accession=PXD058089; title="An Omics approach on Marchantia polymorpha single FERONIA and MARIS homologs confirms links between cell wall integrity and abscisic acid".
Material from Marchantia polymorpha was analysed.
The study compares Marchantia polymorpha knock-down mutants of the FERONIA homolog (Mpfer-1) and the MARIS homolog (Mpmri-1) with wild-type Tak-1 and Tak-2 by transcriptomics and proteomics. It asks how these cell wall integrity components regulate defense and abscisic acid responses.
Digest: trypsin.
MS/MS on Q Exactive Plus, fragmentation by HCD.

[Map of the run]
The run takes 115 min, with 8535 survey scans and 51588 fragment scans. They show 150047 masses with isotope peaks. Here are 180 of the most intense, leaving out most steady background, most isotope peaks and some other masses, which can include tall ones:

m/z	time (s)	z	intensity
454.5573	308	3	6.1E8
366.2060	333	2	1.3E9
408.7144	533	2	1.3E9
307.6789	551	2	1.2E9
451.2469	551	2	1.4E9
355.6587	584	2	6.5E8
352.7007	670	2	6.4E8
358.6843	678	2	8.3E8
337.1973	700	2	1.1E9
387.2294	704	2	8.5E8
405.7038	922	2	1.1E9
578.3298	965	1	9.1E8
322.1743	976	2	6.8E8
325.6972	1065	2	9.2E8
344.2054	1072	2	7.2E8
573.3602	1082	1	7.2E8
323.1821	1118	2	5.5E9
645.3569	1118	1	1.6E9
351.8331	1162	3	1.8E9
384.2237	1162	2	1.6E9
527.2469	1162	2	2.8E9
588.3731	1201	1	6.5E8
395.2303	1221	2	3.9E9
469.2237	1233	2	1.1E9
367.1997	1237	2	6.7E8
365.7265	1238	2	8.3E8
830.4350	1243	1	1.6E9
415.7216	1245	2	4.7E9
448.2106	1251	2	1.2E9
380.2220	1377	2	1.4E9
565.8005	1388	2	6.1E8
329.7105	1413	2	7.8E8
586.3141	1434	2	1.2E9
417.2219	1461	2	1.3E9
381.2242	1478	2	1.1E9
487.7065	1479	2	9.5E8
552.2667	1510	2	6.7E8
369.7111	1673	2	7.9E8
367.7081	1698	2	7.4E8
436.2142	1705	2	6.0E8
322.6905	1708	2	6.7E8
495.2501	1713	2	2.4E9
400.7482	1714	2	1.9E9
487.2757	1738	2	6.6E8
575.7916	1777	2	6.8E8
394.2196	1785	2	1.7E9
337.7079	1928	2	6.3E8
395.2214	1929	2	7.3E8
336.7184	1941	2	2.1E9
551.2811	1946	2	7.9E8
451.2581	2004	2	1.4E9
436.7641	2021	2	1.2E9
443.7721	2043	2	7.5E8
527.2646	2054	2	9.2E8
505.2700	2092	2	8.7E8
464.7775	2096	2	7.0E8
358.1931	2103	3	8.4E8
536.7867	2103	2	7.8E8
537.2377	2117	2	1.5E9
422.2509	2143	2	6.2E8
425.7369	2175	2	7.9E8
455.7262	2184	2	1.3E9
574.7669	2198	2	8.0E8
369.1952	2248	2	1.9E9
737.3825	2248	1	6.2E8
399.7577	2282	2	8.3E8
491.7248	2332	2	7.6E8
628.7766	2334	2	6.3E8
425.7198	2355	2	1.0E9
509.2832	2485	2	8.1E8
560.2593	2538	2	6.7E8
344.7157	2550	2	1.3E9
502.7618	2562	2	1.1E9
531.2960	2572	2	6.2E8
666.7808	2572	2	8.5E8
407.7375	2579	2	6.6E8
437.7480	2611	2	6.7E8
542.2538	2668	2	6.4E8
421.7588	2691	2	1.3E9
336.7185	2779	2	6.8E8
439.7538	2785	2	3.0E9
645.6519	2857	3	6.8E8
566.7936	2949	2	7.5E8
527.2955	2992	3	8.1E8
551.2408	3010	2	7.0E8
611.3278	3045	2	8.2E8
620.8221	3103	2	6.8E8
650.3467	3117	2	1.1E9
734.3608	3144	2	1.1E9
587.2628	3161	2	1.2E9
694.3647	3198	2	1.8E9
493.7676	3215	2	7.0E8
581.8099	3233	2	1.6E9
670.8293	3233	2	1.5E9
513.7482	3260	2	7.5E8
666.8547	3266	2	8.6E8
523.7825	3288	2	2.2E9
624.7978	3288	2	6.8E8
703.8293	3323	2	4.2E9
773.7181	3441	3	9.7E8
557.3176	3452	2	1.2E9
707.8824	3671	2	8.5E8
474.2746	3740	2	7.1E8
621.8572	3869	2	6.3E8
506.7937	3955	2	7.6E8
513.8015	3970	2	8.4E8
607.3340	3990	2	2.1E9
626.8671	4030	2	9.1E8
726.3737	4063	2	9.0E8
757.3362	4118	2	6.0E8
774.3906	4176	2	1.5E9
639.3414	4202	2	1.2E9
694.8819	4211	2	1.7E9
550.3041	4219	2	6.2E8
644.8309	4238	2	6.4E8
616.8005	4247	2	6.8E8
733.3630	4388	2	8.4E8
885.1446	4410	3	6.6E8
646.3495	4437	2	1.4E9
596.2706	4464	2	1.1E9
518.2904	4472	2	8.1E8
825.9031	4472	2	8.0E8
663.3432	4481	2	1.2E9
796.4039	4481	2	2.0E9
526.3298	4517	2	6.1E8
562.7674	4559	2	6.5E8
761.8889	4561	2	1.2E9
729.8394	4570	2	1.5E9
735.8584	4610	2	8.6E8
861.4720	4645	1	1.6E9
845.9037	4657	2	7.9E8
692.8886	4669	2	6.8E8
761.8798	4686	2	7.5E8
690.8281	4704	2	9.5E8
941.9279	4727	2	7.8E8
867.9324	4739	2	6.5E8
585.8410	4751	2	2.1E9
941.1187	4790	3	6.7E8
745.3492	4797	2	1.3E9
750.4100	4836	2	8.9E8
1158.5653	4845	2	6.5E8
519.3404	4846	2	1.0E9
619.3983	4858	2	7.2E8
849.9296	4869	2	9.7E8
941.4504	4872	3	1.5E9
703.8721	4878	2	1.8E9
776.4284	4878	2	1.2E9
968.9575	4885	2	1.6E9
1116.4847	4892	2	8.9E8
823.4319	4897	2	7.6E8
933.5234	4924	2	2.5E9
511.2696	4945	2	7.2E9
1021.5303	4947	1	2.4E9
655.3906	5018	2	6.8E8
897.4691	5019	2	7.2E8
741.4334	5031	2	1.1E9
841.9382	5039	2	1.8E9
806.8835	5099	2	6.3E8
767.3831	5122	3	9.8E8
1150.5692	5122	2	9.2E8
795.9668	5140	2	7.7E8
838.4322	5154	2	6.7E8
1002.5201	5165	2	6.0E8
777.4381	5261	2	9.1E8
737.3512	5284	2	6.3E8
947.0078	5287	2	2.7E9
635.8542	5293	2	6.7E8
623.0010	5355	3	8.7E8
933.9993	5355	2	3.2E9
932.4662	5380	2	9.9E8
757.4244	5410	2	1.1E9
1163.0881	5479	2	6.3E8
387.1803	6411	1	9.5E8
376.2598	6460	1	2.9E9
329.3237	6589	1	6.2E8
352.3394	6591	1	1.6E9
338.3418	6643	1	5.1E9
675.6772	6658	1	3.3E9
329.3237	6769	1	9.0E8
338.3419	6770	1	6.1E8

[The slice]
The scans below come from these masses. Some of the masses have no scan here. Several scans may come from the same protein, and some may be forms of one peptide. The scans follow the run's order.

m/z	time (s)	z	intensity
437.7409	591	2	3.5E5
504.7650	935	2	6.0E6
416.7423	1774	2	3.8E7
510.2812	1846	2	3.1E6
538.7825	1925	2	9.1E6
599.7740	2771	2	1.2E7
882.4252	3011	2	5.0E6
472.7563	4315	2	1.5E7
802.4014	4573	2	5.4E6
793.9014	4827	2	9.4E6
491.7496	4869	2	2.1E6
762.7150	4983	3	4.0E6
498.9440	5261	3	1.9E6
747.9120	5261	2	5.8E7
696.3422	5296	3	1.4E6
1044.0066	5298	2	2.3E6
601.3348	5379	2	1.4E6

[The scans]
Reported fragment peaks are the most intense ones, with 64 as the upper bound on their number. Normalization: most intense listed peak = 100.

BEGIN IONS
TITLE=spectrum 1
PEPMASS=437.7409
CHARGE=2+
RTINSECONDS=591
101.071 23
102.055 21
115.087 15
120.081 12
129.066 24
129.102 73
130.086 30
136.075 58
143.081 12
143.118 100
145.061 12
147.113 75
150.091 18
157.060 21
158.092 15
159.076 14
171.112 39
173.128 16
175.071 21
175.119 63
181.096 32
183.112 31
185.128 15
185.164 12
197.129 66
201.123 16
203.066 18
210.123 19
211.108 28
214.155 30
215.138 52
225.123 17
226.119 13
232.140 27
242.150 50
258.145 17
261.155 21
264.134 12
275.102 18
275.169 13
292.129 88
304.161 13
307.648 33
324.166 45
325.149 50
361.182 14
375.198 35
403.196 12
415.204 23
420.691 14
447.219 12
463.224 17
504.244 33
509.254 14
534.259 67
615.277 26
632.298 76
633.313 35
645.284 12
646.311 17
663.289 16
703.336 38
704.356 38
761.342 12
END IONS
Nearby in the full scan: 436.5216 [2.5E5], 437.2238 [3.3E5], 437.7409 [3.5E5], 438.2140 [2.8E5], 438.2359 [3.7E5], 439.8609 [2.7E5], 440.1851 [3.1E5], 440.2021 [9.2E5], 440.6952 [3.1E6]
Peptide call: VAAVAGSSGR (85%)
Protein: ATP-dependent Clp protease proteolytic subunit (AXG93_4735s1030, A0A176WNJ4)
Peak annotations: y1 at 175.119, y2 at 232.140, y5 at 463.224, y6 at 534.259, y8 at 704.356, b2 at 171.112, b3 at 242.150, y1-NH3 at 158.092, a2 at 143.118, a3 at 214.155

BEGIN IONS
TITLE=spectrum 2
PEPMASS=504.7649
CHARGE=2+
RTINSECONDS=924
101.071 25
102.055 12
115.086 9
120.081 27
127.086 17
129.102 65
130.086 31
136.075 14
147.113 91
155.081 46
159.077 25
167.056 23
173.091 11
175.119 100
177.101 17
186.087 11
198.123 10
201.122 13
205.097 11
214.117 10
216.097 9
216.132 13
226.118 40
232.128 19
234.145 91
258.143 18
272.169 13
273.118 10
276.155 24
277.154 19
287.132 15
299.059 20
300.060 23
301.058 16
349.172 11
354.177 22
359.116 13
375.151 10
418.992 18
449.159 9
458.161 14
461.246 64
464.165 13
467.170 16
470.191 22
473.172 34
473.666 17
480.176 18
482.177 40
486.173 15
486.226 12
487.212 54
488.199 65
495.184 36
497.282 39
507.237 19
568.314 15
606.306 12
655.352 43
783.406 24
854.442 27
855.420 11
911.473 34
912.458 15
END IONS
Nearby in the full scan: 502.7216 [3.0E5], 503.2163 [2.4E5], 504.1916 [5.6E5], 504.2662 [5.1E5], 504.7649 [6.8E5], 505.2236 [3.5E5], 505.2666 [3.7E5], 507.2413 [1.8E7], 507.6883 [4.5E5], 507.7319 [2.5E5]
Peptide call: PGAQSAPAGPR (99%)
Protein: ATP-dependent Clp protease proteolytic subunit (AXG93_4735s1030, A0A176WNJ4)
Peak annotations: y1 at 175.119, y2 at 272.169, y5 at 497.282, y6 at 568.314, y7 at 655.352, y8 at 783.406, y9 at 854.442, y10 at 911.473, b2 at 155.081, b3 at 226.118, b4 at 354.177, a2 at 127.086, a3 at 198.123, int(AQS) at 287.132, immonium Q at 101.071

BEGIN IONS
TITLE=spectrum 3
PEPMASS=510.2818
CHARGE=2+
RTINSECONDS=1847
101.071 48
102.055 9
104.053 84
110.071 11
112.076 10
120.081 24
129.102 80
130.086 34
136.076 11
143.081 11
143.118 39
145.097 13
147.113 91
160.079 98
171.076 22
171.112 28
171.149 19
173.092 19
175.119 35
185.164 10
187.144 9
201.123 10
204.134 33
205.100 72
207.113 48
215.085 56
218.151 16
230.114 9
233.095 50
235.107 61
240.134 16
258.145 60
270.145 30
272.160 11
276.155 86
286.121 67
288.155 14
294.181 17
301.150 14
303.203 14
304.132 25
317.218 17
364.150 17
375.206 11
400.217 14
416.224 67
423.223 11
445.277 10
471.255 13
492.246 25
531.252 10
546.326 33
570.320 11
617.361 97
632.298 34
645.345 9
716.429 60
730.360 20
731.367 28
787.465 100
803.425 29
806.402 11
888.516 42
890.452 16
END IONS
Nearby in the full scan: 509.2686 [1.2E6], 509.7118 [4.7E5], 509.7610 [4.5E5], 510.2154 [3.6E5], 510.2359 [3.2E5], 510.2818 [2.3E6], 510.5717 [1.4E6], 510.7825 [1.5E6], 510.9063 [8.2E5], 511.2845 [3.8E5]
Peptide call: MTAVATQVAK (99%)
Protein: Protein arginine N-methyltransferase domain-containing protein (Mp_5g14740, A0AAF6BIF2)
Peak annotations: y1 at 147.113, y2 at 218.151, y3 at 317.218, y4 at 445.277, y5 at 546.326, y6 at 617.361, y7 at 716.429, y8 at 787.465, y9 at 888.516, b2 at 233.095, b3 at 304.132, y1-H2O at 129.102, y1-NH3 at 130.086, y2-NH3 at 201.123, b2-H2O at 215.085, b3-H2O at 286.121, a2 at 205.100, int(AV-CO) at 143.118, int(TA-CO) at 145.097, int(AV) at 171.112, int(TA) at 173.092, int(TQ) at 230.114, int(TAV) at 272.160, int(ATQ) at 301.150, int(VATQ) at 400.217, immonium Q at 101.071, immonium M at 104.053

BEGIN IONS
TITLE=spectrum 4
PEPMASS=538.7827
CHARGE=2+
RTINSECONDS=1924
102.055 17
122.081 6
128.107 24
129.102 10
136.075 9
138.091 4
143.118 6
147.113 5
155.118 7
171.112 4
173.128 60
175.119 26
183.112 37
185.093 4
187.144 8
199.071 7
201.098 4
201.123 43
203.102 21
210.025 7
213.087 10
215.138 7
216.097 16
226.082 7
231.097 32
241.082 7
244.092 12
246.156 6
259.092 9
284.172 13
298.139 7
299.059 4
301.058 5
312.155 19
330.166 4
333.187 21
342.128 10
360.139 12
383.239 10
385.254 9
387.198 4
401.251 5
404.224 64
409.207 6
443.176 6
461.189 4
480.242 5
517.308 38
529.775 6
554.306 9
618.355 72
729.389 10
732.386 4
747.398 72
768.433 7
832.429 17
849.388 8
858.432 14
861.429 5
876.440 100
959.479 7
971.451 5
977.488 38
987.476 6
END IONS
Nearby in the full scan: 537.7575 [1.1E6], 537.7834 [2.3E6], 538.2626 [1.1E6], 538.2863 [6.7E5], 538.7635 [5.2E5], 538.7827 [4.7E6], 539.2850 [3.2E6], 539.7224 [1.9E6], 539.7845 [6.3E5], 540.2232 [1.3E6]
Peptide call: VTEETIASAR (99%)
Protein: ATP-dependent Clp protease proteolytic subunit (AXG93_4735s1030, A0A176WNJ4)
Peak annotations: y1 at 175.119, y2 at 246.156, y3 at 333.187, y4 at 404.224, y5 at 517.308, y6 at 618.355, y7 at 747.398, y8 at 876.440, y9 at 977.488, b2 at 201.123, b3 at 330.166, y4-NH3 at 387.198, y7-H2O at 729.389, y8-H2O at 858.432, y9-H2O at 959.479, y9-H2O^2+ at 480.242, b2-H2O at 183.112, b3-H2O at 312.155, a2 at 173.128, precursor-H2O^2+ at 529.775, int(TI-CO) at 187.144, int(TE-CO) at 203.102, int(TE-H2O) at 213.087, int(TI) at 215.138, int(TE) at 231.097, int(EE-H2O) at 241.082, int(EE) at 259.092, int(TEE-H2O) at 342.128, int(TEE) at 360.139, int(TEET) at 461.189, immonium E at 102.055

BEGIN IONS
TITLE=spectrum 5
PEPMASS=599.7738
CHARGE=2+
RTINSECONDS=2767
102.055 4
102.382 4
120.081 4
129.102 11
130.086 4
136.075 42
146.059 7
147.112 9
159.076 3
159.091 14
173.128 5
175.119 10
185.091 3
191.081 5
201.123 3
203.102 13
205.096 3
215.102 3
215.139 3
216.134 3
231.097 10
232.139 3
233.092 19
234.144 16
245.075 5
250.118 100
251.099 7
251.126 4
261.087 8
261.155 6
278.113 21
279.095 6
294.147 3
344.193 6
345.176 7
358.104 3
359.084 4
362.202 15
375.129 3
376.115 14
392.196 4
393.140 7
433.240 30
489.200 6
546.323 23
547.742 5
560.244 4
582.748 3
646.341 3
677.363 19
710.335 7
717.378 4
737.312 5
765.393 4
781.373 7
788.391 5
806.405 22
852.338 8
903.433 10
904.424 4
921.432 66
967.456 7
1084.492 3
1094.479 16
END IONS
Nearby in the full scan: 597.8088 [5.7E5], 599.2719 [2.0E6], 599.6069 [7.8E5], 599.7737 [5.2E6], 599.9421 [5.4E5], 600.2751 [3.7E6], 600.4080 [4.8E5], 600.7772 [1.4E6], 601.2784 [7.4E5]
Peptide call: NYDEMLAQSK (99%)
Protein: ATP-dependent Clp protease proteolytic subunit (AXG93_4735s1030, A0A176WNJ4)
Peak annotations: y1 at 147.112, y2 at 234.144, y3 at 362.202, y4 at 433.240, y5 at 546.323, y6 at 677.363, y7 at 806.405, y8 at 921.432, y9 at 1084.492, b2 at 278.113, b3 at 393.140, y1-H2O at 129.102, y1-NH3 at 130.086, y2-H2O at 216.134, y3-H2O at 344.193, y3-NH3 at 345.176, y7-H2O at 788.391, b2-NH3 at 261.087, b3-H2O at 375.129, b3-NH3 at 376.115, a2 at 250.118, int(DE) at 245.075, int(YD) at 279.095, int(DEML) at 489.200, immonium E at 102.055, immonium Y at 136.075

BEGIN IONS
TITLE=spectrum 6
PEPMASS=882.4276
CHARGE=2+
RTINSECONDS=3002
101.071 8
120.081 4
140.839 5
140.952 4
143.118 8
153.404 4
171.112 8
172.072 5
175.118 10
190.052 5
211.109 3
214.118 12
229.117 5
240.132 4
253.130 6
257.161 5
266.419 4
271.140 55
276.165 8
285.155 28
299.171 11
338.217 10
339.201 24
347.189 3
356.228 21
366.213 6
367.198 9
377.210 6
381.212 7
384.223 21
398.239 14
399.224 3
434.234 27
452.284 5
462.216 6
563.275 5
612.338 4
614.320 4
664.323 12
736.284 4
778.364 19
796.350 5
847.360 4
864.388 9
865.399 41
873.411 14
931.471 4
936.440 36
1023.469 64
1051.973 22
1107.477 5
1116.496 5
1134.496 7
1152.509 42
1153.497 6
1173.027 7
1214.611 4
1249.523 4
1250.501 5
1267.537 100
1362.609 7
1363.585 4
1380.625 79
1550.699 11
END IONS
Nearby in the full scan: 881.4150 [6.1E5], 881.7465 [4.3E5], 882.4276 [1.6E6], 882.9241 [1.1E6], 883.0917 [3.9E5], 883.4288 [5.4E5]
Peptide call: VNGLLDESASNTEGTTR (99%)
Protein: Protein arginine N-methyltransferase domain-containing protein (Mp_5g14740, A0AAF6BIF2)
Peak annotations: y1 at 175.118, y2 at 276.165, y3 at 377.210, y4 at 434.234, y5 at 563.275, y6 at 664.323, y7 at 778.364, y8 at 865.399, y9 at 936.440, y10 at 1023.469, y11 at 1152.509, y12 at 1267.537, y13 at 1380.625, b2 at 214.118, b3 at 271.140, b4 at 384.223, b6 at 612.338, y11-H2O at 1134.496, y12-H2O at 1249.523, y12-NH3 at 1250.501, y13-H2O at 1362.609, y13-NH3 at 1363.585, b3-H2O at 253.130, b4-H2O at 366.213, b4-NH3 at 367.198, a4 at 356.228, precursor-H2O^2+ at 873.411, int(GL-CO) at 143.118, int(GL) at 171.112, int(NG) at 172.072, int(LD) at 229.117, int(NGL) at 285.155, int(NGLL) at 398.239, int(GLLD) at 399.224

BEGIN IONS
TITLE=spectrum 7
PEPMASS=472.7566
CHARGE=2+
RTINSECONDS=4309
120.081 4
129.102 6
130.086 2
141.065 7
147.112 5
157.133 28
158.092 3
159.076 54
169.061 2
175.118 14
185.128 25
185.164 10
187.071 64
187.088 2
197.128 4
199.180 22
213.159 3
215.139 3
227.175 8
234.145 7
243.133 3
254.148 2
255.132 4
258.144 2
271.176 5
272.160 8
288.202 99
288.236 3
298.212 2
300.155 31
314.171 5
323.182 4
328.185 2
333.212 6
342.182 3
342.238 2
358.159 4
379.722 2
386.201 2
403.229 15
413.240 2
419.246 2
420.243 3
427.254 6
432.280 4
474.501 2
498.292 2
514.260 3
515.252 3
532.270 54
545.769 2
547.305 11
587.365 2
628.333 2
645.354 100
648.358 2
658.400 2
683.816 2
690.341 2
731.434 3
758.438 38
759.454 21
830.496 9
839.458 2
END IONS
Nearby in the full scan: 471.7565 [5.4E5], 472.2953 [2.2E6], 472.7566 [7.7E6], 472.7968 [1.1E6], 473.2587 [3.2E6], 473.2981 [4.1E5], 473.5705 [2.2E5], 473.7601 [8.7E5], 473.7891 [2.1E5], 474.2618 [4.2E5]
Peptide call: DALLEDLR (99%)
Protein: Protein arginine N-methyltransferase domain-containing protein (Mp_5g14740, A0AAF6BIF2)
Peak annotations: y1 at 175.118, y2 at 288.202, y3 at 403.229, y4 at 532.270, y5 at 645.354, y5^2+ at 323.182, y6 at 758.438, y6^2+ at 379.722, b2 at 187.071, b3 at 300.155, b4 at 413.240, y1-NH3 at 158.092, y2-NH3 at 271.176, y3-NH3 at 386.201, y4-H2O at 514.260, y5-NH3 at 628.333, b2-H2O at 169.061, a2 at 159.076, a3 at 272.160, int(LL-CO) at 199.180, int(LE-CO) at 215.139, int(LL) at 227.175, int(LE) at 243.133, int(LED) at 358.159, int(ALLE) at 427.254
Likely interfering peptide: LALVDVVSK, charge 2, m/z 472.30; its peaks: y1 at 147.112, b2 at 185.128, y2 at 234.145, b3 at 298.212, y3 at 333.212, y4 at 432.280, y5 at 547.305, y7 at 759.454, y8 at 830.496

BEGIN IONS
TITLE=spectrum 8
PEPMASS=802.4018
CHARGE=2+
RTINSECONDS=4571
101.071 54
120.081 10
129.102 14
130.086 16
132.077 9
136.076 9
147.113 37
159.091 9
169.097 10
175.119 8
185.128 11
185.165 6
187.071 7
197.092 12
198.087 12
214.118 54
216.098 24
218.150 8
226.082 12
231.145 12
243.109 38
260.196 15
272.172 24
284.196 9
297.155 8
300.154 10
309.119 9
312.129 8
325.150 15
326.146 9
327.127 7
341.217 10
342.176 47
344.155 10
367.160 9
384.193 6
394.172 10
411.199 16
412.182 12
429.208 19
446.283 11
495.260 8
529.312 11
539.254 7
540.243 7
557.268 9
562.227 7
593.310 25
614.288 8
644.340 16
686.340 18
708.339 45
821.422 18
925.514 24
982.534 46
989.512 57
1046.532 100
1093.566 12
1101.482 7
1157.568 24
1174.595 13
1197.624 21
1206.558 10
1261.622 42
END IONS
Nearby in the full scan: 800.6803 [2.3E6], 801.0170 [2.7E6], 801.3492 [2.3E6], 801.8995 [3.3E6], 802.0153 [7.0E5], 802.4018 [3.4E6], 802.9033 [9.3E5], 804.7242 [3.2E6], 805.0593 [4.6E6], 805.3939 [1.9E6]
Peptide call: VNQSQGPAIDM[Oxidation]WIK at M+1 (90%); alternatively VNQSQGPAIDMW[Oxidation]IK at M+1 (10%)
Protein: ATP-dependent Clp protease proteolytic subunit (AXG93_4735s1030, A0A176WNJ4)
Peak annotations, taking the likeliest candidate: y1 at 147.113, y2 at 260.196, y4 at 593.310, y5 at 708.339, y6 at 821.422, y8 at 989.512, y8^2+ at 495.260, y9 at 1046.532, y10 at 1174.595, y11 at 1261.622, b2 at 214.118, b3 at 342.176, b4 at 429.208, b5 at 557.268, b6 at 614.288, y1-H2O at 129.102, y1-NH3 at 130.086, y4-CH4SO at 529.312, y5-CH4SO at 644.340, y8-CH4SO at 925.514, y9-CH4SO at 982.534, y10-NH3 at 1157.568, y11-CH4SO at 1197.624, y12-H2O^2+ at 686.340, b2-NH3 at 197.092, b3-NH3 at 325.150, b4-H2O at 411.199, b4-NH3 at 412.182, b5-H2O at 539.254, b5-NH3 at 540.243, int(PA) at 169.097, int(AI) at 185.128, int(QS-H2O) at 198.087, int(QS) at 216.098, int(NQ) at 243.109, int(AID) at 300.154, int(QSQ-H2O) at 326.146, int(QSQ) at 344.155, immonium Q at 101.071, immonium W at 159.091

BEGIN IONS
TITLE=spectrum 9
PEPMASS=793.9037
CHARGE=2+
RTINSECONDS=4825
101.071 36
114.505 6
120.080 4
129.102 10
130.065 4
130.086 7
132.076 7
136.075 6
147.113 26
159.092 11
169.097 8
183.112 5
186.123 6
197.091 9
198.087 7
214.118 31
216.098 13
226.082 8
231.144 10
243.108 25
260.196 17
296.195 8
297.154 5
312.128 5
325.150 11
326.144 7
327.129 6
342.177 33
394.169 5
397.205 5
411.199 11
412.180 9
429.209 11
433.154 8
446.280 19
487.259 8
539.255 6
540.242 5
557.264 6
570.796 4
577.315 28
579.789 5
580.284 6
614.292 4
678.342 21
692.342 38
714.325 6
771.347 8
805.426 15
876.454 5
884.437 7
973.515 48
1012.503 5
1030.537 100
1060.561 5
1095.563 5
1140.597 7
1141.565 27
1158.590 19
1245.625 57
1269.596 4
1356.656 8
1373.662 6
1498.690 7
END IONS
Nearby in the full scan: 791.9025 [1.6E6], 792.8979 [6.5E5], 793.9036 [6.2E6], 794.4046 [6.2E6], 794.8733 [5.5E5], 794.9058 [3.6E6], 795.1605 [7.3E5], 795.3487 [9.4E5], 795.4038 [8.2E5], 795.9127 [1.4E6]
Peptide call: VNQSQGPAIDMWIK (99%)
Protein: ATP-dependent Clp protease proteolytic subunit (AXG93_4735s1030, A0A176WNJ4)
Peak annotations: y1 at 147.113, y2 at 260.196, y3 at 446.280, y4 at 577.315, y5 at 692.342, y6 at 805.426, y8 at 973.515, y8^2+ at 487.259, y9 at 1030.537, y10 at 1158.590, y11 at 1245.625, b2 at 214.118, b3 at 342.177, b4 at 429.209, b5 at 557.264, b6 at 614.292, y1-H2O at 129.102, y1-NH3 at 130.086, y10-NH3 at 1141.565, y10-H2O^2+ at 570.796, y12-NH3 at 1356.656, y12-H2O^2+ at 678.342, b2-NH3 at 197.091, b3-NH3 at 325.150, b4-H2O at 411.199, b4-NH3 at 412.180, b5-H2O at 539.255, b5-NH3 at 540.242, a2 at 186.123, int(PA) at 169.097, int(QS-H2O) at 198.087, int(QS) at 216.098, int(NQ) at 243.108, int(PAID) at 397.205, int(DMW) at 433.154, int(PAIDMW) at 714.325, immonium Q at 101.071, immonium W at 159.092

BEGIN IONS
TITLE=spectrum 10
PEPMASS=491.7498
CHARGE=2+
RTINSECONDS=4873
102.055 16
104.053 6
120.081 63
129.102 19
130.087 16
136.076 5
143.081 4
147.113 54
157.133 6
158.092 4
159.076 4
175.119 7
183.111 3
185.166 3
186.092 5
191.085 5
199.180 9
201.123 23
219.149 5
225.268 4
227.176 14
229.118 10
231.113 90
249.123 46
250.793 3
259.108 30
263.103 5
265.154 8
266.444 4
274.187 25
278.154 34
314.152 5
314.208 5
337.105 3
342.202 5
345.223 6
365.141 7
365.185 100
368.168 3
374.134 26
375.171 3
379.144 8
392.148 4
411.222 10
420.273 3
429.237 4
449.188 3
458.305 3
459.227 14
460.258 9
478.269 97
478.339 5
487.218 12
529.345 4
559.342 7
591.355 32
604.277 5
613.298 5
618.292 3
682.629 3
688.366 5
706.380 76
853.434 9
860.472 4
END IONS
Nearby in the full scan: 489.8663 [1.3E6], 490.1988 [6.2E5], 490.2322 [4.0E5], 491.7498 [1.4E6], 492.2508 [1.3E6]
Peptide call: EFDLLSMK (99%)
Protein: Protein arginine N-methyltransferase domain-containing protein (Mp_5g14740, A0AAF6BIF2)
Peak annotations: y1 at 147.113, y2 at 278.154, y3 at 365.185, y4 at 478.269, y5 at 591.355, y6 at 706.380, b3 at 392.148, y1-H2O at 129.102, y1-NH3 at 130.087, y4-H2O at 460.258, y6-H2O at 688.366, b2-H2O at 259.108, b3-H2O at 374.134, b4-H2O at 487.218, a1 at 102.055, a2 at 249.123, int(LS-H2O) at 183.111, int(LL-CO) at 199.180, int(LS) at 201.123, int(LL) at 227.176, int(DL) at 229.118, int(FD) at 263.103, int(LLS) at 314.208, int(DLL) at 342.202, int(DLLS) at 429.237, immonium M at 104.053, immonium F at 120.081

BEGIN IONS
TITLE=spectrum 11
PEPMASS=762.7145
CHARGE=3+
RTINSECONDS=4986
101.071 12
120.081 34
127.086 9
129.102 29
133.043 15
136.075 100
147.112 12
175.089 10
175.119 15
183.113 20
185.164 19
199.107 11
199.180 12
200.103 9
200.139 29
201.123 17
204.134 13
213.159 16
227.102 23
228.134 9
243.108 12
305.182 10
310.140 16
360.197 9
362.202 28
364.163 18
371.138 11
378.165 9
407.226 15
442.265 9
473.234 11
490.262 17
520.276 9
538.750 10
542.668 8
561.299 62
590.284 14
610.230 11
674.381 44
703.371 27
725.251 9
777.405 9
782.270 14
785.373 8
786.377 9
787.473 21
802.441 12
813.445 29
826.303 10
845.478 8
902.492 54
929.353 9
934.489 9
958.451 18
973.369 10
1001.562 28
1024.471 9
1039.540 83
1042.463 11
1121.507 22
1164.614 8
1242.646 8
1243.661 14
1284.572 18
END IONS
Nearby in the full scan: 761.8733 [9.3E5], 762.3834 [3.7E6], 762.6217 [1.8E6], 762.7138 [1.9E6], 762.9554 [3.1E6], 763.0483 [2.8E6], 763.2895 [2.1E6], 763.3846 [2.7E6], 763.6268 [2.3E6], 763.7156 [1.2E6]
Peptide call: AKELDANTDYYVDLLAQGTGK at M+1 (99%)
Protein: ATP-dependent Clp protease proteolytic subunit (AXG93_4735s1030, A0A176WNJ4)
Peak annotations: y1 at 147.112, y2 at 204.134, y3 at 305.182, y4 at 362.202, y5 at 490.262, y6 at 561.299, y7 at 674.381, y8 at 787.473, y9 at 902.492, y10 at 1001.562, y11 at 1164.614, b2 at 200.139, b4 at 442.265, b9 at 958.451, b10 at 1121.507, b11 at 1284.572, y1-H2O at 129.102, y5-NH3 at 473.234, b2-NH3 at 183.113, int(AQ) at 200.103, int(YVD) at 378.165, immonium Q at 101.071, immonium Y at 136.075

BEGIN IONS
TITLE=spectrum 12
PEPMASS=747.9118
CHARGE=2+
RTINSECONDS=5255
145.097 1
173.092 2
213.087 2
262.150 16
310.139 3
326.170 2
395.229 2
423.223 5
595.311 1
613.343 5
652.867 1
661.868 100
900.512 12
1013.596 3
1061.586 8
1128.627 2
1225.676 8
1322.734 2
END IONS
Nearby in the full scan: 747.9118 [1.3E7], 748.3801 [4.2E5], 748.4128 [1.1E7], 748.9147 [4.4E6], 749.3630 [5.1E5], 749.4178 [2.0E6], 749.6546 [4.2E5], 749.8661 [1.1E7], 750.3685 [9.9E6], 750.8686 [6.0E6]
Peptide call: TAPPDLPSLLLDSR (90%)
Protein: ATP-dependent Clp protease proteolytic subunit (AXG93_4735s1030, A0A176WNJ4)
Peak annotations: y2 at 262.150, y8 at 900.512, y9 at 1013.596, y10 at 1128.627, y11 at 1225.676, y11^2+ at 613.343, y12 at 1322.734, y12^2+ at 661.868, b2 at 173.092, b6 at 595.311, y12-H2O^2+ at 652.867, a2 at 145.097, int(PD) at 213.087, int(PPD) at 310.139, int(PDL) at 326.170, int(PPDL) at 423.223

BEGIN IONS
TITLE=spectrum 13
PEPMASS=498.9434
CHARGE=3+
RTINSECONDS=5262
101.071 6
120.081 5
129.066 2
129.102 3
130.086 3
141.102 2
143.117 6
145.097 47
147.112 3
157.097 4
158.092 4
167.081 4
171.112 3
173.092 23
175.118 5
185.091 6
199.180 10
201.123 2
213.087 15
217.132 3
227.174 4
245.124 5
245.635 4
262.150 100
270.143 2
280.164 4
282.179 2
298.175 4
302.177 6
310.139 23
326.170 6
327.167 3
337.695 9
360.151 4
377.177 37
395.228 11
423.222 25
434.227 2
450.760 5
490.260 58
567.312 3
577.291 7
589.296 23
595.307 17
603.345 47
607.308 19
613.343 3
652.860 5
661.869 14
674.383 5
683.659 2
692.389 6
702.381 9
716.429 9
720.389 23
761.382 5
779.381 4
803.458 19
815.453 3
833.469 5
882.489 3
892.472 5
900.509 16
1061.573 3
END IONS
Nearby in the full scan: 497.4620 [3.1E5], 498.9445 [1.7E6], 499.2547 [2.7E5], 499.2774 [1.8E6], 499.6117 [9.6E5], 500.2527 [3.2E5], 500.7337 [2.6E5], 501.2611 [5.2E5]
The same neutral mass as scan 12, at another charge and at about the same time. Shared peaks include that scan's b2, b6, y2, y8, y11^2+ and y12^2+.
Peptide call: TAPPDLPSLLLDSR (99%)
Protein: ATP-dependent Clp protease proteolytic subunit (AXG93_4735s1030, A0A176WNJ4)
Peak annotations: y1 at 175.118, y2 at 262.150, y3 at 377.177, y4 at 490.260, y4^2+ at 245.635, y5 at 603.345, y5^2+ at 302.177, y6 at 716.429, y7 at 803.458, y8 at 900.509, y8^2+ at 450.760, y11^2+ at 613.343, y12^2+ at 661.869, b2 at 173.092, b3 at 270.143, b6 at 595.307, b8 at 779.381, b9 at 892.472, y1-NH3 at 158.092, y2-NH3 at 245.124, y3-NH3 at 360.151, y12-H2O^2+ at 652.860, b6-H2O at 577.291, b8-H2O at 761.382, a2 at 145.097, a6 at 567.312, int(PS-CO) at 157.097, int(PS-H2O) at 167.081, int(PS) at 185.091, int(LL-CO) at 199.180, int(SL) at 201.123, int(PD) at 213.087, int(LL) at 227.174, int(LPS-H2O) at 280.164, int(LPS) at 298.175, int(PPD) at 310.139, int(PDL) at 326.170, int(PPDL) at 423.222, int(PPDLPS) at 607.308

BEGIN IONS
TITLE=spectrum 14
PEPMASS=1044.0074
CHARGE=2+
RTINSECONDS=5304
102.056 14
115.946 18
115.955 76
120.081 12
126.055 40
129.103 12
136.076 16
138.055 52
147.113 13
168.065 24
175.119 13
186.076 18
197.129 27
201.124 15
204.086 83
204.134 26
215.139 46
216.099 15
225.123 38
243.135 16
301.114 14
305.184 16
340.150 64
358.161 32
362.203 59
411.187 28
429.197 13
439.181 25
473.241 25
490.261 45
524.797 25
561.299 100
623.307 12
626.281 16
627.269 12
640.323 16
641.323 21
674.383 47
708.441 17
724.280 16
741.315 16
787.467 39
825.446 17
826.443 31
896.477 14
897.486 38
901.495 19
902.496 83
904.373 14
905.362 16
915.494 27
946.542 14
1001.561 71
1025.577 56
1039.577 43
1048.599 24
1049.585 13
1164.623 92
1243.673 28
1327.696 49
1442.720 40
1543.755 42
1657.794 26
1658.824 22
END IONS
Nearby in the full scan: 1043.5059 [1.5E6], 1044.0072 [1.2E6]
Peptide call: ELDANTDYYVDLLAQGTGK at M+1 (99%)
Protein: ATP-dependent Clp protease proteolytic subunit (AXG93_4735s1030, A0A176WNJ4)
Peak annotations: y1 at 147.113, y2 at 204.134, y3 at 305.184, y4 at 362.203, y5 at 490.261, y6 at 561.299, y7 at 674.383, y8 at 787.467, y9 at 902.496, y10 at 1001.561, y11 at 1164.623, y12 at 1327.696, y13 at 1442.720, y14 at 1543.755, y15 at 1657.794, b2 at 243.135, b3 at 358.161, b4 at 429.197, y1-H2O at 129.103, y5-NH3 at 473.241, b2-H2O at 225.123, b3-H2O at 340.150, b4-H2O at 411.187, b6-H2O at 626.281, b6-NH3 at 627.269, b8-H2O at 904.373, b8-NH3 at 905.362, a1 at 102.056, a2 at 215.139, int(NT) at 216.099, int(DAN) at 301.114, immonium Y at 136.076

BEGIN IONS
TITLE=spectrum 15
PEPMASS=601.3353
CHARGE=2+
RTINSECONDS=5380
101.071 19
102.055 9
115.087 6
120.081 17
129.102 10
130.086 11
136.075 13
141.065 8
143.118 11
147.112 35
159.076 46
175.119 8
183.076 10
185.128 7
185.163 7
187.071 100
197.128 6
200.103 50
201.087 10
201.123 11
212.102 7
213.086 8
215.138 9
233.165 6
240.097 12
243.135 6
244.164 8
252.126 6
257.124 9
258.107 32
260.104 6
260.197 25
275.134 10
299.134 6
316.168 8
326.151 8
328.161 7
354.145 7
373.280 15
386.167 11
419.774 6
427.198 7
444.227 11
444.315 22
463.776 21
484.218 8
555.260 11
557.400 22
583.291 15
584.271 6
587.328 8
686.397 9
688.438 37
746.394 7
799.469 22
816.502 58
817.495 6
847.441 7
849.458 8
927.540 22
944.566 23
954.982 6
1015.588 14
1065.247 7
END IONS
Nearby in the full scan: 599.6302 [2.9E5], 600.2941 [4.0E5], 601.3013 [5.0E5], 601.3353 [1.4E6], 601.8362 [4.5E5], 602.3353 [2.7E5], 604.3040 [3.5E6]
Peptide call: DAAQQMLALLK (99%)
Protein: Uncharacterized protein (AXG93_2584s1320, A0A176VGH4)
Peak annotations: y1 at 147.112, y2 at 260.197, y3 at 373.280, y4 at 444.315, y5 at 557.400, y6 at 688.438, y7 at 816.502, y8 at 944.566, y9 at 1015.588, b2 at 187.071, b3 at 258.107, b4 at 386.167, y1-H2O at 129.102, y1-NH3 at 130.086, y7-NH3 at 799.469, y8-NH3 at 927.540, b3-H2O at 240.097, a2 at 159.076, int(LA) at 185.128, int(AQ) at 200.103, int(QQ) at 257.124, int(QM) at 260.104, int(MLA) at 316.168, int(AQQ) at 328.161, int(QMLA) at 444.227, immonium Q at 101.071

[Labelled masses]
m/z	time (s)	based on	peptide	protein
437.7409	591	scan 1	VAAVAGSSGR	ATP-dependent Clp protease proteolytic subunit (A0A176WNJ4)
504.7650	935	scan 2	PGAQSAPAGPR	ATP-dependent Clp protease proteolytic subunit (A0A176WNJ4)
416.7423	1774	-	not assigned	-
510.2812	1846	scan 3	MTAVATQVAK	Protein arginine N-methyltransferase domain-containing protein (A0AAF6BIF2)
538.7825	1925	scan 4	VTEETIASAR	ATP-dependent Clp protease proteolytic subunit (A0A176WNJ4)
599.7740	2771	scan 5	NYDEMLAQSK	ATP-dependent Clp protease proteolytic subunit (A0A176WNJ4)
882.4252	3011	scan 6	VNGLLDESASNTEGTTR	Protein arginine N-methyltransferase domain-containing protein (A0AAF6BIF2)
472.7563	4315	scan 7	DALLEDLR	Protein arginine N-methyltransferase domain-containing protein (A0AAF6BIF2)
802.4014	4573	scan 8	VNQSQGPAIDM[Oxidation]WIK at M+1 (site uncertain)	ATP-dependent Clp protease proteolytic subunit (A0A176WNJ4)
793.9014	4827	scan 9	VNQSQGPAIDMWIK	ATP-dependent Clp protease proteolytic subunit (A0A176WNJ4)
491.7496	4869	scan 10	EFDLLSMK	Protein arginine N-methyltransferase domain-containing protein (A0AAF6BIF2)
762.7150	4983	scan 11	AKELDANTDYYVDLLAQGTGK at M+1	ATP-dependent Clp protease proteolytic subunit (A0A176WNJ4)
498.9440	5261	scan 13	TAPPDLPSLLLDSR	ATP-dependent Clp protease proteolytic subunit (A0A176WNJ4)
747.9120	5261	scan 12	TAPPDLPSLLLDSR	ATP-dependent Clp protease proteolytic subunit (A0A176WNJ4)
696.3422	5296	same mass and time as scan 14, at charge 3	ELDANTDYYVDLLAQGTGK at M+1	ATP-dependent Clp protease proteolytic subunit (A0A176WNJ4)
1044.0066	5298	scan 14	ELDANTDYYVDLLAQGTGK at M+1	ATP-dependent Clp protease proteolytic subunit (A0A176WNJ4)
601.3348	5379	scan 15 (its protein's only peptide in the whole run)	DAAQQMLALLK	Uncharacterized protein (A0A176VGH4) (rests on one peptide)

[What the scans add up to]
- Scans 1, 2, 4, 5, 8, 9, 11, 12, 13 and 14: 8 peptides of ATP-dependent Clp protease proteolytic subunit (AXG93_4735s1030, A0A176WNJ4). These scans cover residues 51-60, 127-136, 177-190, 298-332, 373-382 and 391-401 of its 401 residues.
- Scans 3, 6, 7 and 10: 4 peptides of Protein arginine N-methyltransferase domain-containing protein (Mp_5g14740, A0AAF6BIF2). These scans cover residues 102-109, 372-398 and 522-529 of its 682 residues.